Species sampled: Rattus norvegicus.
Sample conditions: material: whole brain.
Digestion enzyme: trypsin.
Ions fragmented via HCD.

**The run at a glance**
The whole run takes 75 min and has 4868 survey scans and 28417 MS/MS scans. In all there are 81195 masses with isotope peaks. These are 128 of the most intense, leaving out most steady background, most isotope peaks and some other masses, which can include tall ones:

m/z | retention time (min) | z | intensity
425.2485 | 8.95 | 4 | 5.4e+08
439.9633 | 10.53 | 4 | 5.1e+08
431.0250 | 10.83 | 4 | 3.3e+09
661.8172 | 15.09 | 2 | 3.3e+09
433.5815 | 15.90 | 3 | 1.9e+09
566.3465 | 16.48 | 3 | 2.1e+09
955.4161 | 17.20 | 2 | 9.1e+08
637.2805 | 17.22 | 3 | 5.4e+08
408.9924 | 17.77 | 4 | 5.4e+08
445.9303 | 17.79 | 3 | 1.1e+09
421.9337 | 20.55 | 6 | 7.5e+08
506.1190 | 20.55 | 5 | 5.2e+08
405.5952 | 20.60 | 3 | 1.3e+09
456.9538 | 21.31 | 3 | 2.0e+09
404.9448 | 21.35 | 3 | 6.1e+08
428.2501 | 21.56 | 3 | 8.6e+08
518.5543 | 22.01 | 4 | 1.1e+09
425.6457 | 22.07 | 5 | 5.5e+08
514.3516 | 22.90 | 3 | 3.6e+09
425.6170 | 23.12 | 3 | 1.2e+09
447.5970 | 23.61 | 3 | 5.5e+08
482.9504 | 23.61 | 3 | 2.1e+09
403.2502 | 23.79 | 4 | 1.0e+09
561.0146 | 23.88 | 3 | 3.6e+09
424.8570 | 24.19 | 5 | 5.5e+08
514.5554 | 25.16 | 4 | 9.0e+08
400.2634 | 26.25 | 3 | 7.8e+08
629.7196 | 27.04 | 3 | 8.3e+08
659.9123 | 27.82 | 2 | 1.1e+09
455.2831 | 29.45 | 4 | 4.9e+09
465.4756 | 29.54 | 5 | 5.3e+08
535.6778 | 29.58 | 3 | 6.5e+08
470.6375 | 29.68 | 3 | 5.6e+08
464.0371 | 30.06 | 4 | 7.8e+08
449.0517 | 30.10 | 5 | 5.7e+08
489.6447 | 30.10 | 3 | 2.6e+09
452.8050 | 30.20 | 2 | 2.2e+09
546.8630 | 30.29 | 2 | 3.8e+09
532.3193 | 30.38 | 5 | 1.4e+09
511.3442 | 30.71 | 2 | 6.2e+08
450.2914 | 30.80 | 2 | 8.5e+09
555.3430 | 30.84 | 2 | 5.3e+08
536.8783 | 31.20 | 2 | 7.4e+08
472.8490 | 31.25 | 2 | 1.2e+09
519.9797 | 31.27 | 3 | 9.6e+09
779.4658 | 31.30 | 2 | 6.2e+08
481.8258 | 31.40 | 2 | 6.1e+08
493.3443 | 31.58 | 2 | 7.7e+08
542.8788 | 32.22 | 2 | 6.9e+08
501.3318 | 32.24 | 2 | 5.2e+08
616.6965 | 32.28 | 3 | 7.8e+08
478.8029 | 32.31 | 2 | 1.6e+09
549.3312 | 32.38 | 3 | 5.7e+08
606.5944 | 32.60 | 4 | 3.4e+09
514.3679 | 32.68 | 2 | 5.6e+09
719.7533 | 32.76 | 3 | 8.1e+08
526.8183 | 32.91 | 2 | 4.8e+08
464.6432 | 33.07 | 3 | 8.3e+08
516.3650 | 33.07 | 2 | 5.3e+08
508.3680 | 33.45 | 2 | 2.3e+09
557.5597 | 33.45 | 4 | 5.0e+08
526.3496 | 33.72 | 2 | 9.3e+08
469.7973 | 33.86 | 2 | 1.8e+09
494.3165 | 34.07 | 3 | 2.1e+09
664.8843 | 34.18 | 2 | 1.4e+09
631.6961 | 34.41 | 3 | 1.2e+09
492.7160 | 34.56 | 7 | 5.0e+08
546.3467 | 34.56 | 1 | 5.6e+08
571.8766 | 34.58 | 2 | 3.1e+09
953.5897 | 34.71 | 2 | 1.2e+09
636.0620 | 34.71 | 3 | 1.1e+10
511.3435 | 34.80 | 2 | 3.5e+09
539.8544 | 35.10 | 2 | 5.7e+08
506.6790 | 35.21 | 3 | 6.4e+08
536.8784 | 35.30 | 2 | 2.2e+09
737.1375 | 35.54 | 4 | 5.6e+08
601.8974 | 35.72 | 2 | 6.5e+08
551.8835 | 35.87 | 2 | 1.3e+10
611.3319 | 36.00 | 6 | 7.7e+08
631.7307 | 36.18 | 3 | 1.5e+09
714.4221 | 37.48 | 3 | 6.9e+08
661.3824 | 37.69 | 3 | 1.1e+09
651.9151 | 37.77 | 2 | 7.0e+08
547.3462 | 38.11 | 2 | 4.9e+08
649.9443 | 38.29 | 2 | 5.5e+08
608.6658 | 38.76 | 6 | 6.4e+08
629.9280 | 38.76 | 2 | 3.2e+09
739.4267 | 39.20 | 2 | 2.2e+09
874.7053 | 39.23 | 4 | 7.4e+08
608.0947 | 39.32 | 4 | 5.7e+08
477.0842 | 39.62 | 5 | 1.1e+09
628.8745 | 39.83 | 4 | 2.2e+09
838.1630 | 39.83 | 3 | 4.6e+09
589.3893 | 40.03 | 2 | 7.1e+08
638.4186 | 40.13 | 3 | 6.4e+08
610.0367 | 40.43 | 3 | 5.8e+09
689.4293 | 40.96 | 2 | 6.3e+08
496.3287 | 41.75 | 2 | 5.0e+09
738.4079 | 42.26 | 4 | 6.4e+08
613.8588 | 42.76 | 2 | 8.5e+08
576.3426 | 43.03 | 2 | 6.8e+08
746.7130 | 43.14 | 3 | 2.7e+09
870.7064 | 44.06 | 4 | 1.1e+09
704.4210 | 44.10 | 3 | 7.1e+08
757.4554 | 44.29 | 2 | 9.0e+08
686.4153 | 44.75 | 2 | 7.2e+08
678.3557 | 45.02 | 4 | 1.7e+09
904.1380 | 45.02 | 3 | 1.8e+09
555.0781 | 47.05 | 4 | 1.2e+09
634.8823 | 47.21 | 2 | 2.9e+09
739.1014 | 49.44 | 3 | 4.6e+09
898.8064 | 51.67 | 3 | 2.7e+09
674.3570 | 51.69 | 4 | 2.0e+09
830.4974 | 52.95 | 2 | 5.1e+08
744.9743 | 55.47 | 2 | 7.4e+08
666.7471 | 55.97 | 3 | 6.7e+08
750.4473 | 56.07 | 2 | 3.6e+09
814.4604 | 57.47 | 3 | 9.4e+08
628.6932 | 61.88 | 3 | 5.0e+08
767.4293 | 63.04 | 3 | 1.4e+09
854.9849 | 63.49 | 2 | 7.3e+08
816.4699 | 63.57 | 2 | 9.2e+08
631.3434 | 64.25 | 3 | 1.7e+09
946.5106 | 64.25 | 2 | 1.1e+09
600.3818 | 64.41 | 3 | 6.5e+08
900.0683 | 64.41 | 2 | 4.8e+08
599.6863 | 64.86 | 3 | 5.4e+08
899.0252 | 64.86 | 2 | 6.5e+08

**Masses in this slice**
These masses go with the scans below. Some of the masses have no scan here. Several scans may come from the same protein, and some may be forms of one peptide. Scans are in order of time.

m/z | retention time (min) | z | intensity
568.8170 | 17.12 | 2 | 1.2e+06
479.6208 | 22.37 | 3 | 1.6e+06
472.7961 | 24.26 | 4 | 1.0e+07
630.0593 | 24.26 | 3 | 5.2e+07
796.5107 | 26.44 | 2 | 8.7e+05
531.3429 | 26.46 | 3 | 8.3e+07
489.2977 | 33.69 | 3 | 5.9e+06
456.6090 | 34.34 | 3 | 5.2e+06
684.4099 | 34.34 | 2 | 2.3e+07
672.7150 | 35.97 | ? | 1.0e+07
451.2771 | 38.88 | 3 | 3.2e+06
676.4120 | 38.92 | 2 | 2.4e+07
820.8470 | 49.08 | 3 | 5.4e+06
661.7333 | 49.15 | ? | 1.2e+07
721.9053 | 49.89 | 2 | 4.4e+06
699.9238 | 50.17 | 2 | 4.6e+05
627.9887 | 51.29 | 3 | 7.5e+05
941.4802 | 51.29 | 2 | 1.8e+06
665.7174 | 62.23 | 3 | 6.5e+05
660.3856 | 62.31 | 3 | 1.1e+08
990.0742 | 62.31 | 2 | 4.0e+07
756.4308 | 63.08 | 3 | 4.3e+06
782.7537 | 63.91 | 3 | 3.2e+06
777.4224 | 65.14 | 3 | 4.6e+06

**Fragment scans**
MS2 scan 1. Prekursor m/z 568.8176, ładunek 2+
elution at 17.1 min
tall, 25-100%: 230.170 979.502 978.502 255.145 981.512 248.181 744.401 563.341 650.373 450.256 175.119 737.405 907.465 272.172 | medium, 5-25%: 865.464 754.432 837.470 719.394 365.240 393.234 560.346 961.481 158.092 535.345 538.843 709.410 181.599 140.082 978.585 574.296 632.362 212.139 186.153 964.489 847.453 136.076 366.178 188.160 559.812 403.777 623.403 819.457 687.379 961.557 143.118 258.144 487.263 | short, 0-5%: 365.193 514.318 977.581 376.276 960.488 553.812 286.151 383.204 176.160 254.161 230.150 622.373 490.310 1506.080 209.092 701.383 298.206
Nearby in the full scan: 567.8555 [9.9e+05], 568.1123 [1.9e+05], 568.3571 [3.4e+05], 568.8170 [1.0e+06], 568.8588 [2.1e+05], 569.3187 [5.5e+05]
Rank 1: (+229.16)-YGLSSQPR
Match probability: 99%
From: Elongator complex protein 3 (Elp3, D4ACM1)
Fragment assignments:
m/z 230.170: whole tag
m/z 255.145: y(2)-NH3
m/z 744.401: y(7)
m/z 563.341: b(3)
m/z 650.373: b(4)
m/z 450.256: b(2)
m/z 175.119: y(1)
m/z 737.405: b(5)
m/z 272.172: y(2)
m/z 865.464: b(6)
m/z 837.470: a(6)
m/z 719.394: b(5)-H2O
m/z 365.240: a(1)
m/z 393.234: b(1)
m/z 158.092: y(1)-NH3
m/z 535.345: a(3)
m/z 709.410: a(5)
m/z 574.296: y(5)
m/z 632.362: b(4)-H2O
m/z 847.453: b(6)-H2O
m/z 136.076: immonium Y
m/z 559.812: parent-H2O(2+)
m/z 687.379: y(6)
m/z 258.144: internal GLS
m/z 487.263: y(4)
m/z 383.204: y(3)-NH3
m/z 254.161: y(2)-H2O
m/z 622.373: a(4)

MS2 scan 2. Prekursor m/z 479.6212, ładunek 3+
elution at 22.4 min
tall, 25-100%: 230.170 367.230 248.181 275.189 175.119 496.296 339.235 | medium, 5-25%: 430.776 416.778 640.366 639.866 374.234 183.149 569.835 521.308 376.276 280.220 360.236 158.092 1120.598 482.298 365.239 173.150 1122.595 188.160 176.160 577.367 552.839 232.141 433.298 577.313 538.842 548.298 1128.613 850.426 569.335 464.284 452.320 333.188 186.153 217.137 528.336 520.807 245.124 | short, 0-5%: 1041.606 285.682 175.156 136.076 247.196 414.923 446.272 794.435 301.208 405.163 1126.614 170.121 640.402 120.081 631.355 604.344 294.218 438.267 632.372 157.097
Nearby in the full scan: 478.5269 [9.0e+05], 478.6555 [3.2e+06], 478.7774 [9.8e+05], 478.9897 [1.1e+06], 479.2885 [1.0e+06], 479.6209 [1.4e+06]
Rank 1: (+229.16)-K(+229.16)C(+57.02)IMLASR
Match probability: 99%
From: WD repeat-containing protein 7 (Wdr7, Q9ERH3)
Fragment assignments:
m/z 230.170: whole tag
m/z 175.119: y(1)
m/z 496.296: b(4)(2+)
m/z 430.776: b(3)(2+)
m/z 374.234: b(2)(2+)
m/z 158.092: y(1)-NH3
m/z 552.839: b(5)(2+)
m/z 577.313: y(5)
m/z 850.426: y(7)
m/z 333.188: y(3)
m/z 245.124: y(2)-NH3
m/z 446.272: y(4)
m/z 294.218: b(1)(2+)

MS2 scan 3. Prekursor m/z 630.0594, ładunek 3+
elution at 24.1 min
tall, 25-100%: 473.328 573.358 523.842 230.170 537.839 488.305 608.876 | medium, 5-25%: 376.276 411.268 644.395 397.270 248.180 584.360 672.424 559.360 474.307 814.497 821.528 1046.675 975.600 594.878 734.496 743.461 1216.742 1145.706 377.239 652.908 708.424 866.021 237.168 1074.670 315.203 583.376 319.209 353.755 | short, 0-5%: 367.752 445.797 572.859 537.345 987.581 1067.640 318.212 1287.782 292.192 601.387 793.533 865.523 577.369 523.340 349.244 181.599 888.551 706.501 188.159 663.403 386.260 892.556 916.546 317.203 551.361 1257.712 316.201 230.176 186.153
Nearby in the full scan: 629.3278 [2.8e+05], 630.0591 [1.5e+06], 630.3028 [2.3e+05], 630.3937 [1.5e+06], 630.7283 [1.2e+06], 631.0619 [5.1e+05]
Rank 1: (+229.16)-FK(+229.16)SPGVAAAQPK(+229.16)
Match probability: 99%
From: Electrogenic aspartate/glutamate antiporter SLC25A12, mitochondrial (Slc25a12, F1LX07)
Fragment assignments:
m/z 473.328: y(2)
m/z 573.358: b(7)(2+)
m/z 230.170: whole tag
m/z 537.839: b(6)(2+)
m/z 488.305: b(5)(2+)
m/z 608.876: b(8)(2+)
m/z 376.276: y(1)
m/z 411.268: b(3)(2+)
m/z 644.395: b(9)(2+)
m/z 584.360: y(3)-NH3
m/z 672.424: y(4)
m/z 814.497: y(6)
m/z 821.528: b(3)
m/z 1046.675: a(6)
m/z 975.600: b(5)
m/z 734.496: b(2)
m/z 743.461: y(5)
m/z 1216.742: b(8)
m/z 1145.706: b(7)
m/z 377.239: b(1)
m/z 708.424: b(10)(2+)
m/z 237.168: y(2)(2+)
m/z 1074.670: b(6)
m/z 583.376: y(3)-H2O
m/z 367.752: b(2)(2+)
m/z 1067.640: y(9)
m/z 1287.782: b(9)
m/z 601.387: y(3)
m/z 793.533: a(3)
m/z 349.244: a(1)
m/z 706.501: a(2)

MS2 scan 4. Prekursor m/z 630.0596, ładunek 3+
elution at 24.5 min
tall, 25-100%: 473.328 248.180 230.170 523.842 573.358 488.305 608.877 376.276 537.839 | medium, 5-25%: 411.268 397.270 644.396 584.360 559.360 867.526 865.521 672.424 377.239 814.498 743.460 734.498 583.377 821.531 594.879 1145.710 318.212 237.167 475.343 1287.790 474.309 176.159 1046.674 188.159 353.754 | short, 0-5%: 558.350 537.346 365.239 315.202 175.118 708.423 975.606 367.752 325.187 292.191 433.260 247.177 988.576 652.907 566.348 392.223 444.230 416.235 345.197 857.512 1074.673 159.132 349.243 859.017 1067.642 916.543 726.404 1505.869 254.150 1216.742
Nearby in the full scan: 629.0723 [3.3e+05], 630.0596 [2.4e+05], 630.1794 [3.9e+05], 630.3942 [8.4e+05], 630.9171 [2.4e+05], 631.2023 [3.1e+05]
Same precursor as scan 3 and at about the same time. Shared peaks include scan 3's b(10)(2+), y(1), y(2), y(2)(2+), y(4), y(5), y(6) and y(9).
Rank 1: (+229.16)-FK(+229.16)SPGVAAAQPK(+229.16)
Match probability: 99%
From: Electrogenic aspartate/glutamate antiporter SLC25A12, mitochondrial (Slc25a12, F1LX07)
Fragment assignments:
m/z 473.328: y(2)
m/z 230.170: whole tag
m/z 573.358: b(7)(2+)
m/z 488.305: b(5)(2+)
m/z 608.877: b(8)(2+)
m/z 376.276: y(1)
m/z 537.839: b(6)(2+)
m/z 411.268: b(3)(2+)
m/z 644.396: b(9)(2+)
m/z 584.360: y(3)-NH3
m/z 672.424: y(4)
m/z 377.239: b(1)
m/z 814.498: y(6)
m/z 743.460: y(5)
m/z 734.498: b(2)
m/z 583.377: y(3)-H2O
m/z 821.531: b(3)
m/z 1145.710: b(7)
m/z 237.167: y(2)(2+)
m/z 1287.790: b(9)
m/z 1046.674: a(6)
m/z 708.423: b(10)(2+)
m/z 975.606: b(5)
m/z 367.752: b(2)(2+)
m/z 325.187: internal PGVA
m/z 1074.673: b(6)
m/z 349.243: a(1)
m/z 1067.642: y(9)
m/z 254.150: internal PGV
m/z 1216.742: b(8)

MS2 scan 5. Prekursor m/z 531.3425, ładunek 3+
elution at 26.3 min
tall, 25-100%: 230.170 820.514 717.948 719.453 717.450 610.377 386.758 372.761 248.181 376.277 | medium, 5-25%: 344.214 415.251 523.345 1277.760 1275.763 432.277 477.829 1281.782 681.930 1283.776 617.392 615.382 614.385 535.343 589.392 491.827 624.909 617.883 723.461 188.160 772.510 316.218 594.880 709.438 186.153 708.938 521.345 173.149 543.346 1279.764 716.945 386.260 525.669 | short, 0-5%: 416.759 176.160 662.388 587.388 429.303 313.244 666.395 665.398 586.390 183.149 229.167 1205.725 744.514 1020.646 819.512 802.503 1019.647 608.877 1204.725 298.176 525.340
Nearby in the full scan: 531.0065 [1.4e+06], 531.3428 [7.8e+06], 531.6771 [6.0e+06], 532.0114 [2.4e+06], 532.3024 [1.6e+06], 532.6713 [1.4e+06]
Rank 1: (+229.16)-NAK(+229.16)PLSFK(+229.16)
Match probability: 99%
From: peptidylprolyl isomerase (Fkbp3, A0A8I6AGJ8)
Fragment assignments:
m/z 230.170: whole tag
m/z 820.514: y(5)
m/z 610.377: y(3)
m/z 386.758: b(3)(2+)
m/z 376.277: y(1)
m/z 344.214: b(1)
m/z 415.251: b(2)
m/z 523.345: y(2)
m/z 535.343: b(6)(2+)
m/z 589.392: y(6)(2+)
m/z 491.827: b(5)(2+)
m/z 624.909: y(7)(2+)
m/z 723.461: y(4)
m/z 772.510: b(3)
m/z 316.218: a(1)
m/z 525.669: parent-NH3(3+)
m/z 744.514: a(3)
m/z 802.503: y(5)-H2O
m/z 608.877: b(7)(2+)
m/z 298.176: internal PLS
m/z 525.340: parent-H2O(3+)

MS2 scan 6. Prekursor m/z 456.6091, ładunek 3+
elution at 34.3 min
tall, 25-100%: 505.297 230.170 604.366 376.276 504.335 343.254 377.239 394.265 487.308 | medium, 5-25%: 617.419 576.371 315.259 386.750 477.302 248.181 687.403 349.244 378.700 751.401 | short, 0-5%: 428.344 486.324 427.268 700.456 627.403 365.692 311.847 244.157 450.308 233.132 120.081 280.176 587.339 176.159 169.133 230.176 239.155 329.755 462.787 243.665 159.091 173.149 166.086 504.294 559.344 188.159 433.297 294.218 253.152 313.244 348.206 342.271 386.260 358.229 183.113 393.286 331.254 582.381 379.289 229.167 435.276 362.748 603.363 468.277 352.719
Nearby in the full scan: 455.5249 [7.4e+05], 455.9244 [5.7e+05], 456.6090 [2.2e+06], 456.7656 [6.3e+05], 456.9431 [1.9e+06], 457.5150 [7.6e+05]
Rank 1: (+229.16)-FQVM(+15.99)IQK(+229.16)
Match probability: 99%
From: Trafficking protein particle complex subunit 6B (Trappc6b, D3ZES2)
Fragment assignments:
m/z 505.297: b(2)
m/z 230.170: whole tag
m/z 604.366: b(3)
m/z 376.276: y(1)
m/z 504.335: y(2)
m/z 377.239: b(1)
m/z 487.308: y(2)-NH3
m/z 617.419: y(3)
m/z 576.371: a(3)
m/z 477.302: a(2)
m/z 687.403: b(4)-CH4SO
m/z 349.244: a(1)
m/z 751.401: b(4)
m/z 486.324: y(2)-H2O
m/z 700.456: y(4)-CH4SO
m/z 244.157: y(2)-NH3(2+)
m/z 120.081: immonium F
m/z 587.339: b(3)-NH3
m/z 435.276: parent-CH4SO(3+)

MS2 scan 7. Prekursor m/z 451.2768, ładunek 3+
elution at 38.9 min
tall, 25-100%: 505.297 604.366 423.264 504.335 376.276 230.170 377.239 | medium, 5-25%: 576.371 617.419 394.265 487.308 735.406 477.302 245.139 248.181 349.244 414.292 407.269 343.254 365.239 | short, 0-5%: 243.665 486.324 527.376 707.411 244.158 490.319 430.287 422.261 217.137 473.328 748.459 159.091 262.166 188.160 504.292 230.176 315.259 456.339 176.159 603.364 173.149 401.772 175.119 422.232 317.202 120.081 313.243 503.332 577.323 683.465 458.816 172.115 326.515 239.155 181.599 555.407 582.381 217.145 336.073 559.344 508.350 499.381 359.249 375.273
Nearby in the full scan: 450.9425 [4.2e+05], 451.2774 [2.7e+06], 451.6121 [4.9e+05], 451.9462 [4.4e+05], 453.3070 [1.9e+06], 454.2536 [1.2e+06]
Relative to scan 6, the neutral mass is about 16.00 Da lighter. Recurring here: that scan's b(1), b(2), b(3), y(1), y(2) and y(3). Shifted by that mass: that scan's b(4) to 735.406.
Rank 1: (+229.16)-FQVMIQK(+229.16)
Match probability: 99%
From: Trafficking protein particle complex subunit 6B (Trappc6b, D3ZES2)
Fragment assignments:
m/z 505.297: b(2)
m/z 604.366: b(3)
m/z 504.335: y(2)
m/z 376.276: y(1)
m/z 230.170: whole tag
m/z 377.239: b(1)
m/z 576.371: a(3)
m/z 617.419: y(3)
m/z 487.308: y(2)-NH3
m/z 735.406: b(4)
m/z 477.302: a(2)
m/z 349.244: a(1)
m/z 486.324: y(2)-H2O
m/z 707.411: a(4)
m/z 244.158: y(2)-NH3(2+)
m/z 748.459: y(4)
m/z 120.081: immonium F
m/z 359.249: y(1)-NH3

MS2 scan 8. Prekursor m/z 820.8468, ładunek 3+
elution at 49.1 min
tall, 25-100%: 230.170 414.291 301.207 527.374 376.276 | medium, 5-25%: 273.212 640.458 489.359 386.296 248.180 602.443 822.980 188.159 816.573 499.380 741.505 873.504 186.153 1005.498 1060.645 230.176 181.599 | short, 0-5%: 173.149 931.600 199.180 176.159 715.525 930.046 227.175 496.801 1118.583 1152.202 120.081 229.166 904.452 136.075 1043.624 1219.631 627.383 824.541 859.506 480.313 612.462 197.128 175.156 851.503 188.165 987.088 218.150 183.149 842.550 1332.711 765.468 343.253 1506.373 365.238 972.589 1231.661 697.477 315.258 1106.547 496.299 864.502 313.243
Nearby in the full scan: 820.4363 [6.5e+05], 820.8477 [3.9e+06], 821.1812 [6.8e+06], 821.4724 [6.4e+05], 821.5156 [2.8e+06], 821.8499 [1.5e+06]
Rank 1: (+229.16)-ALLLTTSNK(+229.16)EDTLLLK(+229.16)
Match probability: 99%
From: Tax1-binding protein 1 homolog (Tax1bp1, Q66HA4)
Fragment assignments:
m/z 230.170: whole tag
m/z 414.291: b(2)
m/z 301.207: b(1)
m/z 527.374: b(3)
m/z 376.276: y(1)
m/z 273.212: a(1)
m/z 640.458: b(4)
m/z 489.359: y(2)
m/z 386.296: a(2)
m/z 602.443: y(3)
m/z 822.980: b(11)(2+)
m/z 816.573: y(5)
m/z 499.380: a(3)
m/z 741.505: b(5)
m/z 873.504: b(12)(2+)
m/z 1060.645: y(7)
m/z 931.600: y(6)
m/z 199.180: internal LL-CO
m/z 715.525: y(4)
m/z 930.046: b(13)(2+)
m/z 227.175: internal LL
m/z 1043.624: b(8)
m/z 824.541: b(6)-H2O
m/z 612.462: a(4)
m/z 851.503: y(11)-H2O(2+)
m/z 842.550: b(6)
m/z 765.468: b(10)(2+)
m/z 864.502: b(12)-H2O(2+)

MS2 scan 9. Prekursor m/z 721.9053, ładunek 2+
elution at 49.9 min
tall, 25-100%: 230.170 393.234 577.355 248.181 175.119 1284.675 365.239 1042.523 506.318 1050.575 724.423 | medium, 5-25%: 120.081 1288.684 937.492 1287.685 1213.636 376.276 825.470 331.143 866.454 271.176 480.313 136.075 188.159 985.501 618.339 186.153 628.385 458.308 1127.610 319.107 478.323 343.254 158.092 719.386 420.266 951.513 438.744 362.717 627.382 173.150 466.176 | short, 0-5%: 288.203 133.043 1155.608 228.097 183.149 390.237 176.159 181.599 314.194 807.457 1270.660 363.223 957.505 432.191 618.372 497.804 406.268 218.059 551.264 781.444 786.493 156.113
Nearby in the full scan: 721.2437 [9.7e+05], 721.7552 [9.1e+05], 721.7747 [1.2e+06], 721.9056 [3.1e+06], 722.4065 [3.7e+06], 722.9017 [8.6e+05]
Rank 1: (+229.16)-YLAFTC(+57.02)GLIR
Match probability: 99%
From: Trafficking protein particle complex subunit 6B (Trappc6b, D3ZES2)
Fragment assignments:
m/z 230.170: whole tag
m/z 393.234: b(1)
m/z 577.355: b(3)
m/z 175.119: y(1)
m/z 365.239: a(1)
m/z 1042.523: b(7)
m/z 506.318: b(2)
m/z 1050.575: y(9)
m/z 724.423: b(4)
m/z 120.081: immonium F
m/z 937.492: y(8)
m/z 825.470: b(5)
m/z 331.143: internal C(+57.02)GL
m/z 866.454: y(7)
m/z 271.176: y(2)-NH3
m/z 136.075: immonium Y
m/z 985.501: b(6)
m/z 618.339: y(5)
m/z 458.308: y(4)
m/z 1127.610: a(8)
m/z 319.107: internal TC(+57.02)G
m/z 478.323: a(2)
m/z 158.092: y(1)-NH3
m/z 719.386: y(6)
m/z 466.176: internal FTC(+57.02)G
m/z 288.203: y(2)
m/z 133.043: immonium C(cam)
m/z 1155.608: b(8)
m/z 807.457: b(5)-H2O
m/z 957.505: a(6)
m/z 432.191: internal TC(+57.02)GL
m/z 218.059: internal C(+57.02)G

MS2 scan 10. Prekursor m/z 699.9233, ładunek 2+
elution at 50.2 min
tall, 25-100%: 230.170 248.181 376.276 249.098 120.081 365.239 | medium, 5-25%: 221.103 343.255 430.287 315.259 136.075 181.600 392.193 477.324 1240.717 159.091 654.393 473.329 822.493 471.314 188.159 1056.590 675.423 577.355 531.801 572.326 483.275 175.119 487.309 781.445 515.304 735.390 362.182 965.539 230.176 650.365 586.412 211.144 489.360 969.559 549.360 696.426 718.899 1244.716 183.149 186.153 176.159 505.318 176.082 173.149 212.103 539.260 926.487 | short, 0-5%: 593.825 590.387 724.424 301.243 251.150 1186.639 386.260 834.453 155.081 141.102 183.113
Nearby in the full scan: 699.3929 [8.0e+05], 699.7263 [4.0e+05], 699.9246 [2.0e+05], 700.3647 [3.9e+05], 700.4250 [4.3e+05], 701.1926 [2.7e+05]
Rank 1: (+229.16)-LSFFGLEK(+229.16)
Match probability: 99%
From: Solute carrier family 39 member 10 (Slc39a10, D4A517)
Fragment assignments:
m/z 230.170: whole tag
m/z 376.276: y(1)
m/z 120.081: immonium F
m/z 343.255: b(1)
m/z 430.287: b(2)
m/z 315.259: a(1)
m/z 822.493: y(5)
m/z 1056.590: y(7)
m/z 675.423: y(4)
m/z 577.355: b(3)
m/z 487.309: y(2)-H2O
m/z 781.445: b(5)
m/z 969.559: y(6)
m/z 549.360: a(3)
m/z 696.426: a(4)
m/z 505.318: y(2)
m/z 724.424: b(4)

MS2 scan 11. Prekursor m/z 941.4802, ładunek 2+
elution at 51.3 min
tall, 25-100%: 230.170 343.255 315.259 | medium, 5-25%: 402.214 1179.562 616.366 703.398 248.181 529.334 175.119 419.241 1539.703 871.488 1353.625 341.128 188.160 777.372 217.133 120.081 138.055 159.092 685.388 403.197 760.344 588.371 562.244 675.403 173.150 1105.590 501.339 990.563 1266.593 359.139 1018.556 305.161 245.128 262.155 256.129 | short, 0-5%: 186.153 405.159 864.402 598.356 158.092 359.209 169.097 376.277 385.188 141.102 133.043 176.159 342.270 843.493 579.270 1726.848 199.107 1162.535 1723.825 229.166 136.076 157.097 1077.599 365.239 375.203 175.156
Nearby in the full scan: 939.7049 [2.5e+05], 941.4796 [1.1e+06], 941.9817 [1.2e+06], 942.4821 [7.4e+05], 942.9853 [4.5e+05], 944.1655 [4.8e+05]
Rank 1: (+229.16)-LWSSPAFSPTC(+57.02)PFR
Match probability: 99%
From: DENN domain containing 4A (Dennd4a, D4A518)
Fragment assignments:
m/z 230.170: whole tag
m/z 343.255: b(1)
m/z 315.259: a(1)
m/z 402.214: y(3)-NH3
m/z 1179.562: y(10)
m/z 616.366: b(3)
m/z 703.398: b(4)
m/z 529.334: b(2)
m/z 175.119: y(1)
m/z 419.241: y(3)
m/z 1539.703: y(13)
m/z 871.488: b(6)
m/z 1353.625: y(12)
m/z 341.128: internal PTC(+57.02)-H2O
m/z 777.372: y(6)
m/z 217.133: internal PF-CO
m/z 120.081: immonium F
m/z 159.092: immonium W
m/z 685.388: b(4)-H2O
m/z 403.197: internal SPAF
m/z 760.344: y(6)-NH3
m/z 588.371: a(3)
m/z 562.244: y(4)-NH3
m/z 675.403: a(4)
m/z 1105.590: b(8)
m/z 501.339: a(2)
m/z 990.563: a(7)
m/z 1266.593: y(11)
m/z 359.139: internal PTC(+57.02)
m/z 1018.556: b(7)
m/z 305.161: y(2)-NH3
m/z 245.128: internal PF
m/z 256.129: internal SPA
m/z 405.159: internal C(+57.02)PF
m/z 864.402: y(7)
m/z 598.356: b(3)-H2O
m/z 158.092: y(1)-NH3
m/z 169.097: internal PA
m/z 141.102: internal PA-CO
m/z 133.043: immonium C(cam)
m/z 843.493: a(6)
m/z 579.270: y(4)
m/z 199.107: internal PT
m/z 1162.535: y(10)-NH3
m/z 1077.599: a(8)

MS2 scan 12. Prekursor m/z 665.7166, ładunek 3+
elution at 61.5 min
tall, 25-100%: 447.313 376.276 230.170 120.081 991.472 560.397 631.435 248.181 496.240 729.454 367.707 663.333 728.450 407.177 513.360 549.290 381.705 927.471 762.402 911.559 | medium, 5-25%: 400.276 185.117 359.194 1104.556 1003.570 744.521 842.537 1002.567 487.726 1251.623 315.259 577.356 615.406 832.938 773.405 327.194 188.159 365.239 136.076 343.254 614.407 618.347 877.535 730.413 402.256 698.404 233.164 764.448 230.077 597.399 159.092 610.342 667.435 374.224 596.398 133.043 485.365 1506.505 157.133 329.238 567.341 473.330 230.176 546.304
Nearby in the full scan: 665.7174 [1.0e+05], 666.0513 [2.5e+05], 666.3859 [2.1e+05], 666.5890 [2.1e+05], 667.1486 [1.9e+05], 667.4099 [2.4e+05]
Rank 1: (+229.16)-TAM(+15.99)NVNDLFLAIAK(+229.16)
Match probability: 99%
From: small monomeric GTPase (Rab5b, F7F3T1)
Fragment assignments:
m/z 447.313: y(2)
m/z 376.276: y(1)
m/z 230.170: whole tag
m/z 120.081: immonium F
m/z 991.472: b(7)
m/z 560.397: y(3)
m/z 631.435: y(4)
m/z 663.333: b(4)
m/z 549.290: b(3)
m/z 927.471: b(7)-CH4SO
m/z 762.402: b(5)
m/z 1104.556: b(8)
m/z 744.521: y(5)
m/z 1251.623: b(9)
m/z 614.407: y(4)-NH3
m/z 402.256: b(2)
m/z 698.404: b(5)-CH4SO

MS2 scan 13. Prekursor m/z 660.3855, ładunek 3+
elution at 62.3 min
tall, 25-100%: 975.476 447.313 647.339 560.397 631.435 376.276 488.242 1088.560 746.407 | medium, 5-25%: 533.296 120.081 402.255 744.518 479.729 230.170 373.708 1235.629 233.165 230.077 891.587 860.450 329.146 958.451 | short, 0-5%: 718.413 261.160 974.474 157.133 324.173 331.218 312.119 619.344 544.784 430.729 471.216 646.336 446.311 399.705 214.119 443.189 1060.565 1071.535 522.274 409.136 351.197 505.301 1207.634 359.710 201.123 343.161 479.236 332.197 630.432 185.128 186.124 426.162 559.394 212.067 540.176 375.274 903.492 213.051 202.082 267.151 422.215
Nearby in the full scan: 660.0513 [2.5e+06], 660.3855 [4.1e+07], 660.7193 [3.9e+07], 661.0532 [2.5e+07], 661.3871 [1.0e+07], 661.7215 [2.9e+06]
Against scan 12, the neutral mass is about 15.99 Da lighter. The peaks in common include that scan's b(2), y(1), y(2), y(3), y(4) and y(5). Moved by the same mass: that scan's b(3) to 533.296, b(4) to 647.339, b(5) to 746.407, b(7) to 975.476, b(8) to 1088.560.
Rank 1: (+229.16)-TAMNVNDLFLAIAK(+229.16)
Match probability: 99%
From: small monomeric GTPase (Rab5b, F7F3T1)
Fragment assignments:
m/z 975.476: b(7)
m/z 447.313: y(2)
m/z 647.339: b(4)
m/z 560.397: y(3)
m/z 631.435: y(4)
m/z 376.276: y(1)
m/z 1088.560: b(8)
m/z 746.407: b(5)
m/z 533.296: b(3)
m/z 120.081: immonium F
m/z 402.255: b(2)
m/z 744.518: y(5)
m/z 230.170: whole tag
m/z 1235.629: b(9)
m/z 233.165: internal LF-CO
m/z 230.077: internal ND
m/z 891.587: y(6)
m/z 860.450: b(6)
m/z 329.146: internal VND
m/z 958.451: b(7)-NH3
m/z 718.413: a(5)
m/z 261.160: internal LF
m/z 157.133: internal LA-CO
m/z 331.218: b(1)
m/z 619.344: a(4)
m/z 214.119: internal NV
m/z 443.189: internal NVND
m/z 1060.565: a(8)
m/z 1071.535: b(8)-NH3
m/z 505.301: a(3)
m/z 1207.634: a(9)
m/z 343.161: internal NDL
m/z 332.197: internal FLA
m/z 185.128: internal LA
m/z 186.124: internal NV-CO
m/z 202.082: internal ND-CO

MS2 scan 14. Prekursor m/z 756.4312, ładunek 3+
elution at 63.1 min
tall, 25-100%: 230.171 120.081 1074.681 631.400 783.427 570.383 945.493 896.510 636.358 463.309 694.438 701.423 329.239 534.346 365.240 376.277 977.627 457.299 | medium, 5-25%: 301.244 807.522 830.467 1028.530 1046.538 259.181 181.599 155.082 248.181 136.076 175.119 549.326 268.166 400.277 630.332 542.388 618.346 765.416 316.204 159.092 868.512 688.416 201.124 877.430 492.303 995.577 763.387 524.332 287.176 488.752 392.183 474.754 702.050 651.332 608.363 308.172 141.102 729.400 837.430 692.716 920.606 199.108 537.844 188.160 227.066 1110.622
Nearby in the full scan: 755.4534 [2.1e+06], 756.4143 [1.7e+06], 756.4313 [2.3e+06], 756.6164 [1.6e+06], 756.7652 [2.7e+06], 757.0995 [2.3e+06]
Rank 1: (+229.16)-VAGLMEDTFPGLLGLHVLR
Match probability: 99%
From: Insulin-like growth factor-binding protein complex acid labile subunit (Igfals, P35859)
Fragment assignments:
m/z 230.171: whole tag
m/z 120.081: immonium F
m/z 1074.681: y(10)
m/z 570.383: b(4)
m/z 945.493: b(7)
m/z 694.438: y(6)
m/z 701.423: b(5)
m/z 329.239: b(1)
m/z 977.627: y(9)
m/z 457.299: b(3)
m/z 301.244: a(1)
m/z 807.522: y(7)
m/z 830.467: b(6)
m/z 1028.530: b(8)-H2O
m/z 1046.538: b(8)
m/z 155.082: internal PG
m/z 175.119: y(1)
m/z 268.166: internal PGL
m/z 400.277: b(2)
m/z 542.388: a(4)
m/z 524.332: y(4)
m/z 308.172: internal GLH
m/z 920.606: y(8)
m/z 537.844: y(10)(2+)

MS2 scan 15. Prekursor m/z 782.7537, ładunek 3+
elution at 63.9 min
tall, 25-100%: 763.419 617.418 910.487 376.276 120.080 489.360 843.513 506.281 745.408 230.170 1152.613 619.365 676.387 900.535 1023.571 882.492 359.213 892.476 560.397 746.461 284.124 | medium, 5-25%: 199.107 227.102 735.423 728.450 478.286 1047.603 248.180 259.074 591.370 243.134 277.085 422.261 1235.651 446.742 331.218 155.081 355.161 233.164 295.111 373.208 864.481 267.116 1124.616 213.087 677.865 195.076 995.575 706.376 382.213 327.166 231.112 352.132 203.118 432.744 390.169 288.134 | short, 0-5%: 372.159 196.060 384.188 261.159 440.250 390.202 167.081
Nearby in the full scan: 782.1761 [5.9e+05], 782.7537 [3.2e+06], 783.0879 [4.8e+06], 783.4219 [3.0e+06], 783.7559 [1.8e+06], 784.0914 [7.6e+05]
Rank 1: (+229.16)-EFIGSFLEM(+15.99)FGPEGALK(+229.16)
Match probability: 99%
From: Choline-phosphate cytidylyltransferase A (Pcyt1a, P19836)
Fragment assignments:
m/z 763.419: b(5)
m/z 617.418: y(4)
m/z 910.487: b(6)
m/z 376.276: y(1)
m/z 120.080: immonium F
m/z 489.360: y(2)
m/z 843.513: y(6)
m/z 506.281: b(2)
m/z 745.408: b(5)-H2O
m/z 230.170: whole tag
m/z 1152.613: b(8)
m/z 619.365: b(3)
m/z 676.387: b(4)
m/z 900.535: y(7)
m/z 1023.571: b(7)
m/z 882.492: a(6)
m/z 359.213: b(1)
m/z 892.476: b(6)-H2O
m/z 560.397: y(3)
m/z 746.461: y(5)
m/z 284.124: internal GPE
m/z 199.107: internal PE-CO
m/z 227.102: internal PE
m/z 735.423: a(5)
m/z 728.450: y(5)-H2O
m/z 478.286: a(2)
m/z 1047.603: y(8)
m/z 259.074: internal EM(+15.99)-H2O
m/z 591.370: a(3)
m/z 243.134: internal LE
m/z 277.085: internal EM(+15.99)
m/z 422.261: y(6)(2+)
m/z 1235.651: b(9)-CH4SO
m/z 331.218: a(1)
m/z 155.081: internal GP
m/z 355.161: internal PEGA
m/z 233.164: internal FI-CO
m/z 295.111: internal M(+15.99)F
m/z 267.116: internal M(+15.99)F-CO
m/z 1124.616: a(8)
m/z 995.575: a(7)
m/z 352.132: internal M(+15.99)FG
m/z 390.169: internal LEM(+15.99)
m/z 372.159: internal LEM(+15.99)-H2O
m/z 261.159: internal FI
m/z 390.202: internal FLE

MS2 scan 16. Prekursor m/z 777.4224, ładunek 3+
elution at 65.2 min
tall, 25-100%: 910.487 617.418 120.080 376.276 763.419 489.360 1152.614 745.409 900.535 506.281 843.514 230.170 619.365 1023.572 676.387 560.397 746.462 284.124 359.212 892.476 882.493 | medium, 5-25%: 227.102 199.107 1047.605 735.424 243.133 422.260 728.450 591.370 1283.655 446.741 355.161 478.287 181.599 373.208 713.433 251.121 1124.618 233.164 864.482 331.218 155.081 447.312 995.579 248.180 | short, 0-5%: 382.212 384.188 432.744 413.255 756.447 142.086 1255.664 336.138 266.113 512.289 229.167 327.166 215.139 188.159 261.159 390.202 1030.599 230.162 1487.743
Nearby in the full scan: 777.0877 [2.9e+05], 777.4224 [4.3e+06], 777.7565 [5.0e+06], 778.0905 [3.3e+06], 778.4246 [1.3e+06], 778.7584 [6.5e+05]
Compared with scan 15, this peptide measures about 15.99 Da lighter. Shared peaks include scan 15's y(2), y(3), y(4), y(5), y(6), y(6)(2+), y(7) and y(8).
Rank 1: (+229.16)-EFIGSFLEMFGPEGALK(+229.16)
Match probability: 99%
From: Choline-phosphate cytidylyltransferase A (Pcyt1a, P19836)
Fragment assignments:
m/z 910.487: b(6)
m/z 617.418: y(4)
m/z 120.080: immonium F
m/z 376.276: y(1)
m/z 763.419: b(5)
m/z 489.360: y(2)
m/z 1152.614: b(8)
m/z 745.409: b(5)-H2O
m/z 900.535: y(7)
m/z 506.281: b(2)
m/z 843.514: y(6)
m/z 230.170: whole tag
m/z 619.365: b(3)
m/z 1023.572: b(7)
m/z 676.387: b(4)
m/z 560.397: y(3)
m/z 746.462: y(5)
m/z 284.124: internal GPE
m/z 359.212: b(1)
m/z 892.476: b(6)-H2O
m/z 882.493: a(6)
m/z 227.102: internal PE
m/z 199.107: internal PE-CO
m/z 1047.605: y(8)
m/z 735.424: a(5)
m/z 243.133: internal LE
m/z 422.260: y(6)(2+)
m/z 728.450: y(5)-H2O
m/z 591.370: a(3)
m/z 1283.655: b(9)
m/z 355.161: internal PEGA
m/z 478.287: a(2)
m/z 1124.618: a(8)
m/z 233.164: internal FI-CO
m/z 331.218: a(1)
m/z 155.081: internal GP
m/z 995.579: a(7)
m/z 413.255: y(6)-H2O(2+)
m/z 1255.664: a(9)
m/z 336.138: internal MFG
m/z 266.113: internal GPE-H2O
m/z 215.139: internal LE-CO
m/z 261.159: internal FI
m/z 390.202: internal FLE
m/z 1487.743: b(11)

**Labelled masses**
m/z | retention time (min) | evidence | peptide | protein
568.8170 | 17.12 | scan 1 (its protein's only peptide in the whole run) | (+229.16)-YGLSSQPR | Elp3 (rests on one peptide)
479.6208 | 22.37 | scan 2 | (+229.16)-K(+229.16)C(+57.02)IMLASR | Wdr7
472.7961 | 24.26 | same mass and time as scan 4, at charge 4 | (+229.16)-FK(+229.16)SPGVAAAQPK(+229.16) | Slc25a12
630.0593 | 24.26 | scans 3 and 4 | (+229.16)-FK(+229.16)SPGVAAAQPK(+229.16) | Slc25a12
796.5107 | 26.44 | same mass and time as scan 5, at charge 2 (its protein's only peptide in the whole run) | (+229.16)-NAK(+229.16)PLSFK(+229.16) | Fkbp3 (rests on one peptide)
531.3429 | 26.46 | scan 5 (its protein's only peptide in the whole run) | (+229.16)-NAK(+229.16)PLSFK(+229.16) | Fkbp3 (rests on one peptide)
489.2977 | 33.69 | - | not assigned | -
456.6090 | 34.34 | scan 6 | (+229.16)-FQVM(+15.99)IQK(+229.16) | Trappc6b
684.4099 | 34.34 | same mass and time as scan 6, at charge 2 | (+229.16)-FQVM(+15.99)IQK(+229.16) | Trappc6b
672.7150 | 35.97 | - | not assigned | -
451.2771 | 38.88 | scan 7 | (+229.16)-FQVMIQK(+229.16) | Trappc6b
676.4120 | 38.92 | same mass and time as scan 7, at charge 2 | (+229.16)-FQVMIQK(+229.16) | Trappc6b
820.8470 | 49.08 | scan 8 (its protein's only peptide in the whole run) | (+229.16)-ALLLTTSNK(+229.16)EDTLLLK(+229.16) | Tax1bp1 (rests on one peptide)
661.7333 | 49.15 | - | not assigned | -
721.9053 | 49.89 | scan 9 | (+229.16)-YLAFTC(+57.02)GLIR | Trappc6b
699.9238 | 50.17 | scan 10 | (+229.16)-LSFFGLEK(+229.16) | Slc39a10
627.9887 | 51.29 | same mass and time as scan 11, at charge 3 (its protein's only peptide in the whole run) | (+229.16)-LWSSPAFSPTC(+57.02)PFR | Dennd4a (rests on one peptide)
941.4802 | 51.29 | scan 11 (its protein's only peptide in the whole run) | (+229.16)-LWSSPAFSPTC(+57.02)PFR | Dennd4a (rests on one peptide)
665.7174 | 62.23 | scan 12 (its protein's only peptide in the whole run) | (+229.16)-TAM(+15.99)NVNDLFLAIAK(+229.16) | Rab5b (rests on one peptide)
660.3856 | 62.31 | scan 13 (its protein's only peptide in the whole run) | (+229.16)-TAMNVNDLFLAIAK(+229.16) | Rab5b (rests on one peptide)
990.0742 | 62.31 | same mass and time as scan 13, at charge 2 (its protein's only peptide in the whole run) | (+229.16)-TAMNVNDLFLAIAK(+229.16) | Rab5b (rests on one peptide)
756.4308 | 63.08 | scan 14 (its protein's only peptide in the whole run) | (+229.16)-VAGLMEDTFPGLLGLHVLR | Igfals (rests on one peptide)
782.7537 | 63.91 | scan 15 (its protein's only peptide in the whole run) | (+229.16)-EFIGSFLEM(+15.99)FGPEGALK(+229.16) | Pcyt1a (rests on one peptide)
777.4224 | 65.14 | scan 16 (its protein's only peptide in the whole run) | (+229.16)-EFIGSFLEMFGPEGALK(+229.16) | Pcyt1a (rests on one peptide)

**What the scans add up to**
- Scans 6, 7 and 9: 2 peptides of Trafficking protein particle complex subunit 6B (Trappc6b, D3ZES2). These scans cover residues 118-127 and 151-157 of its 158 residues.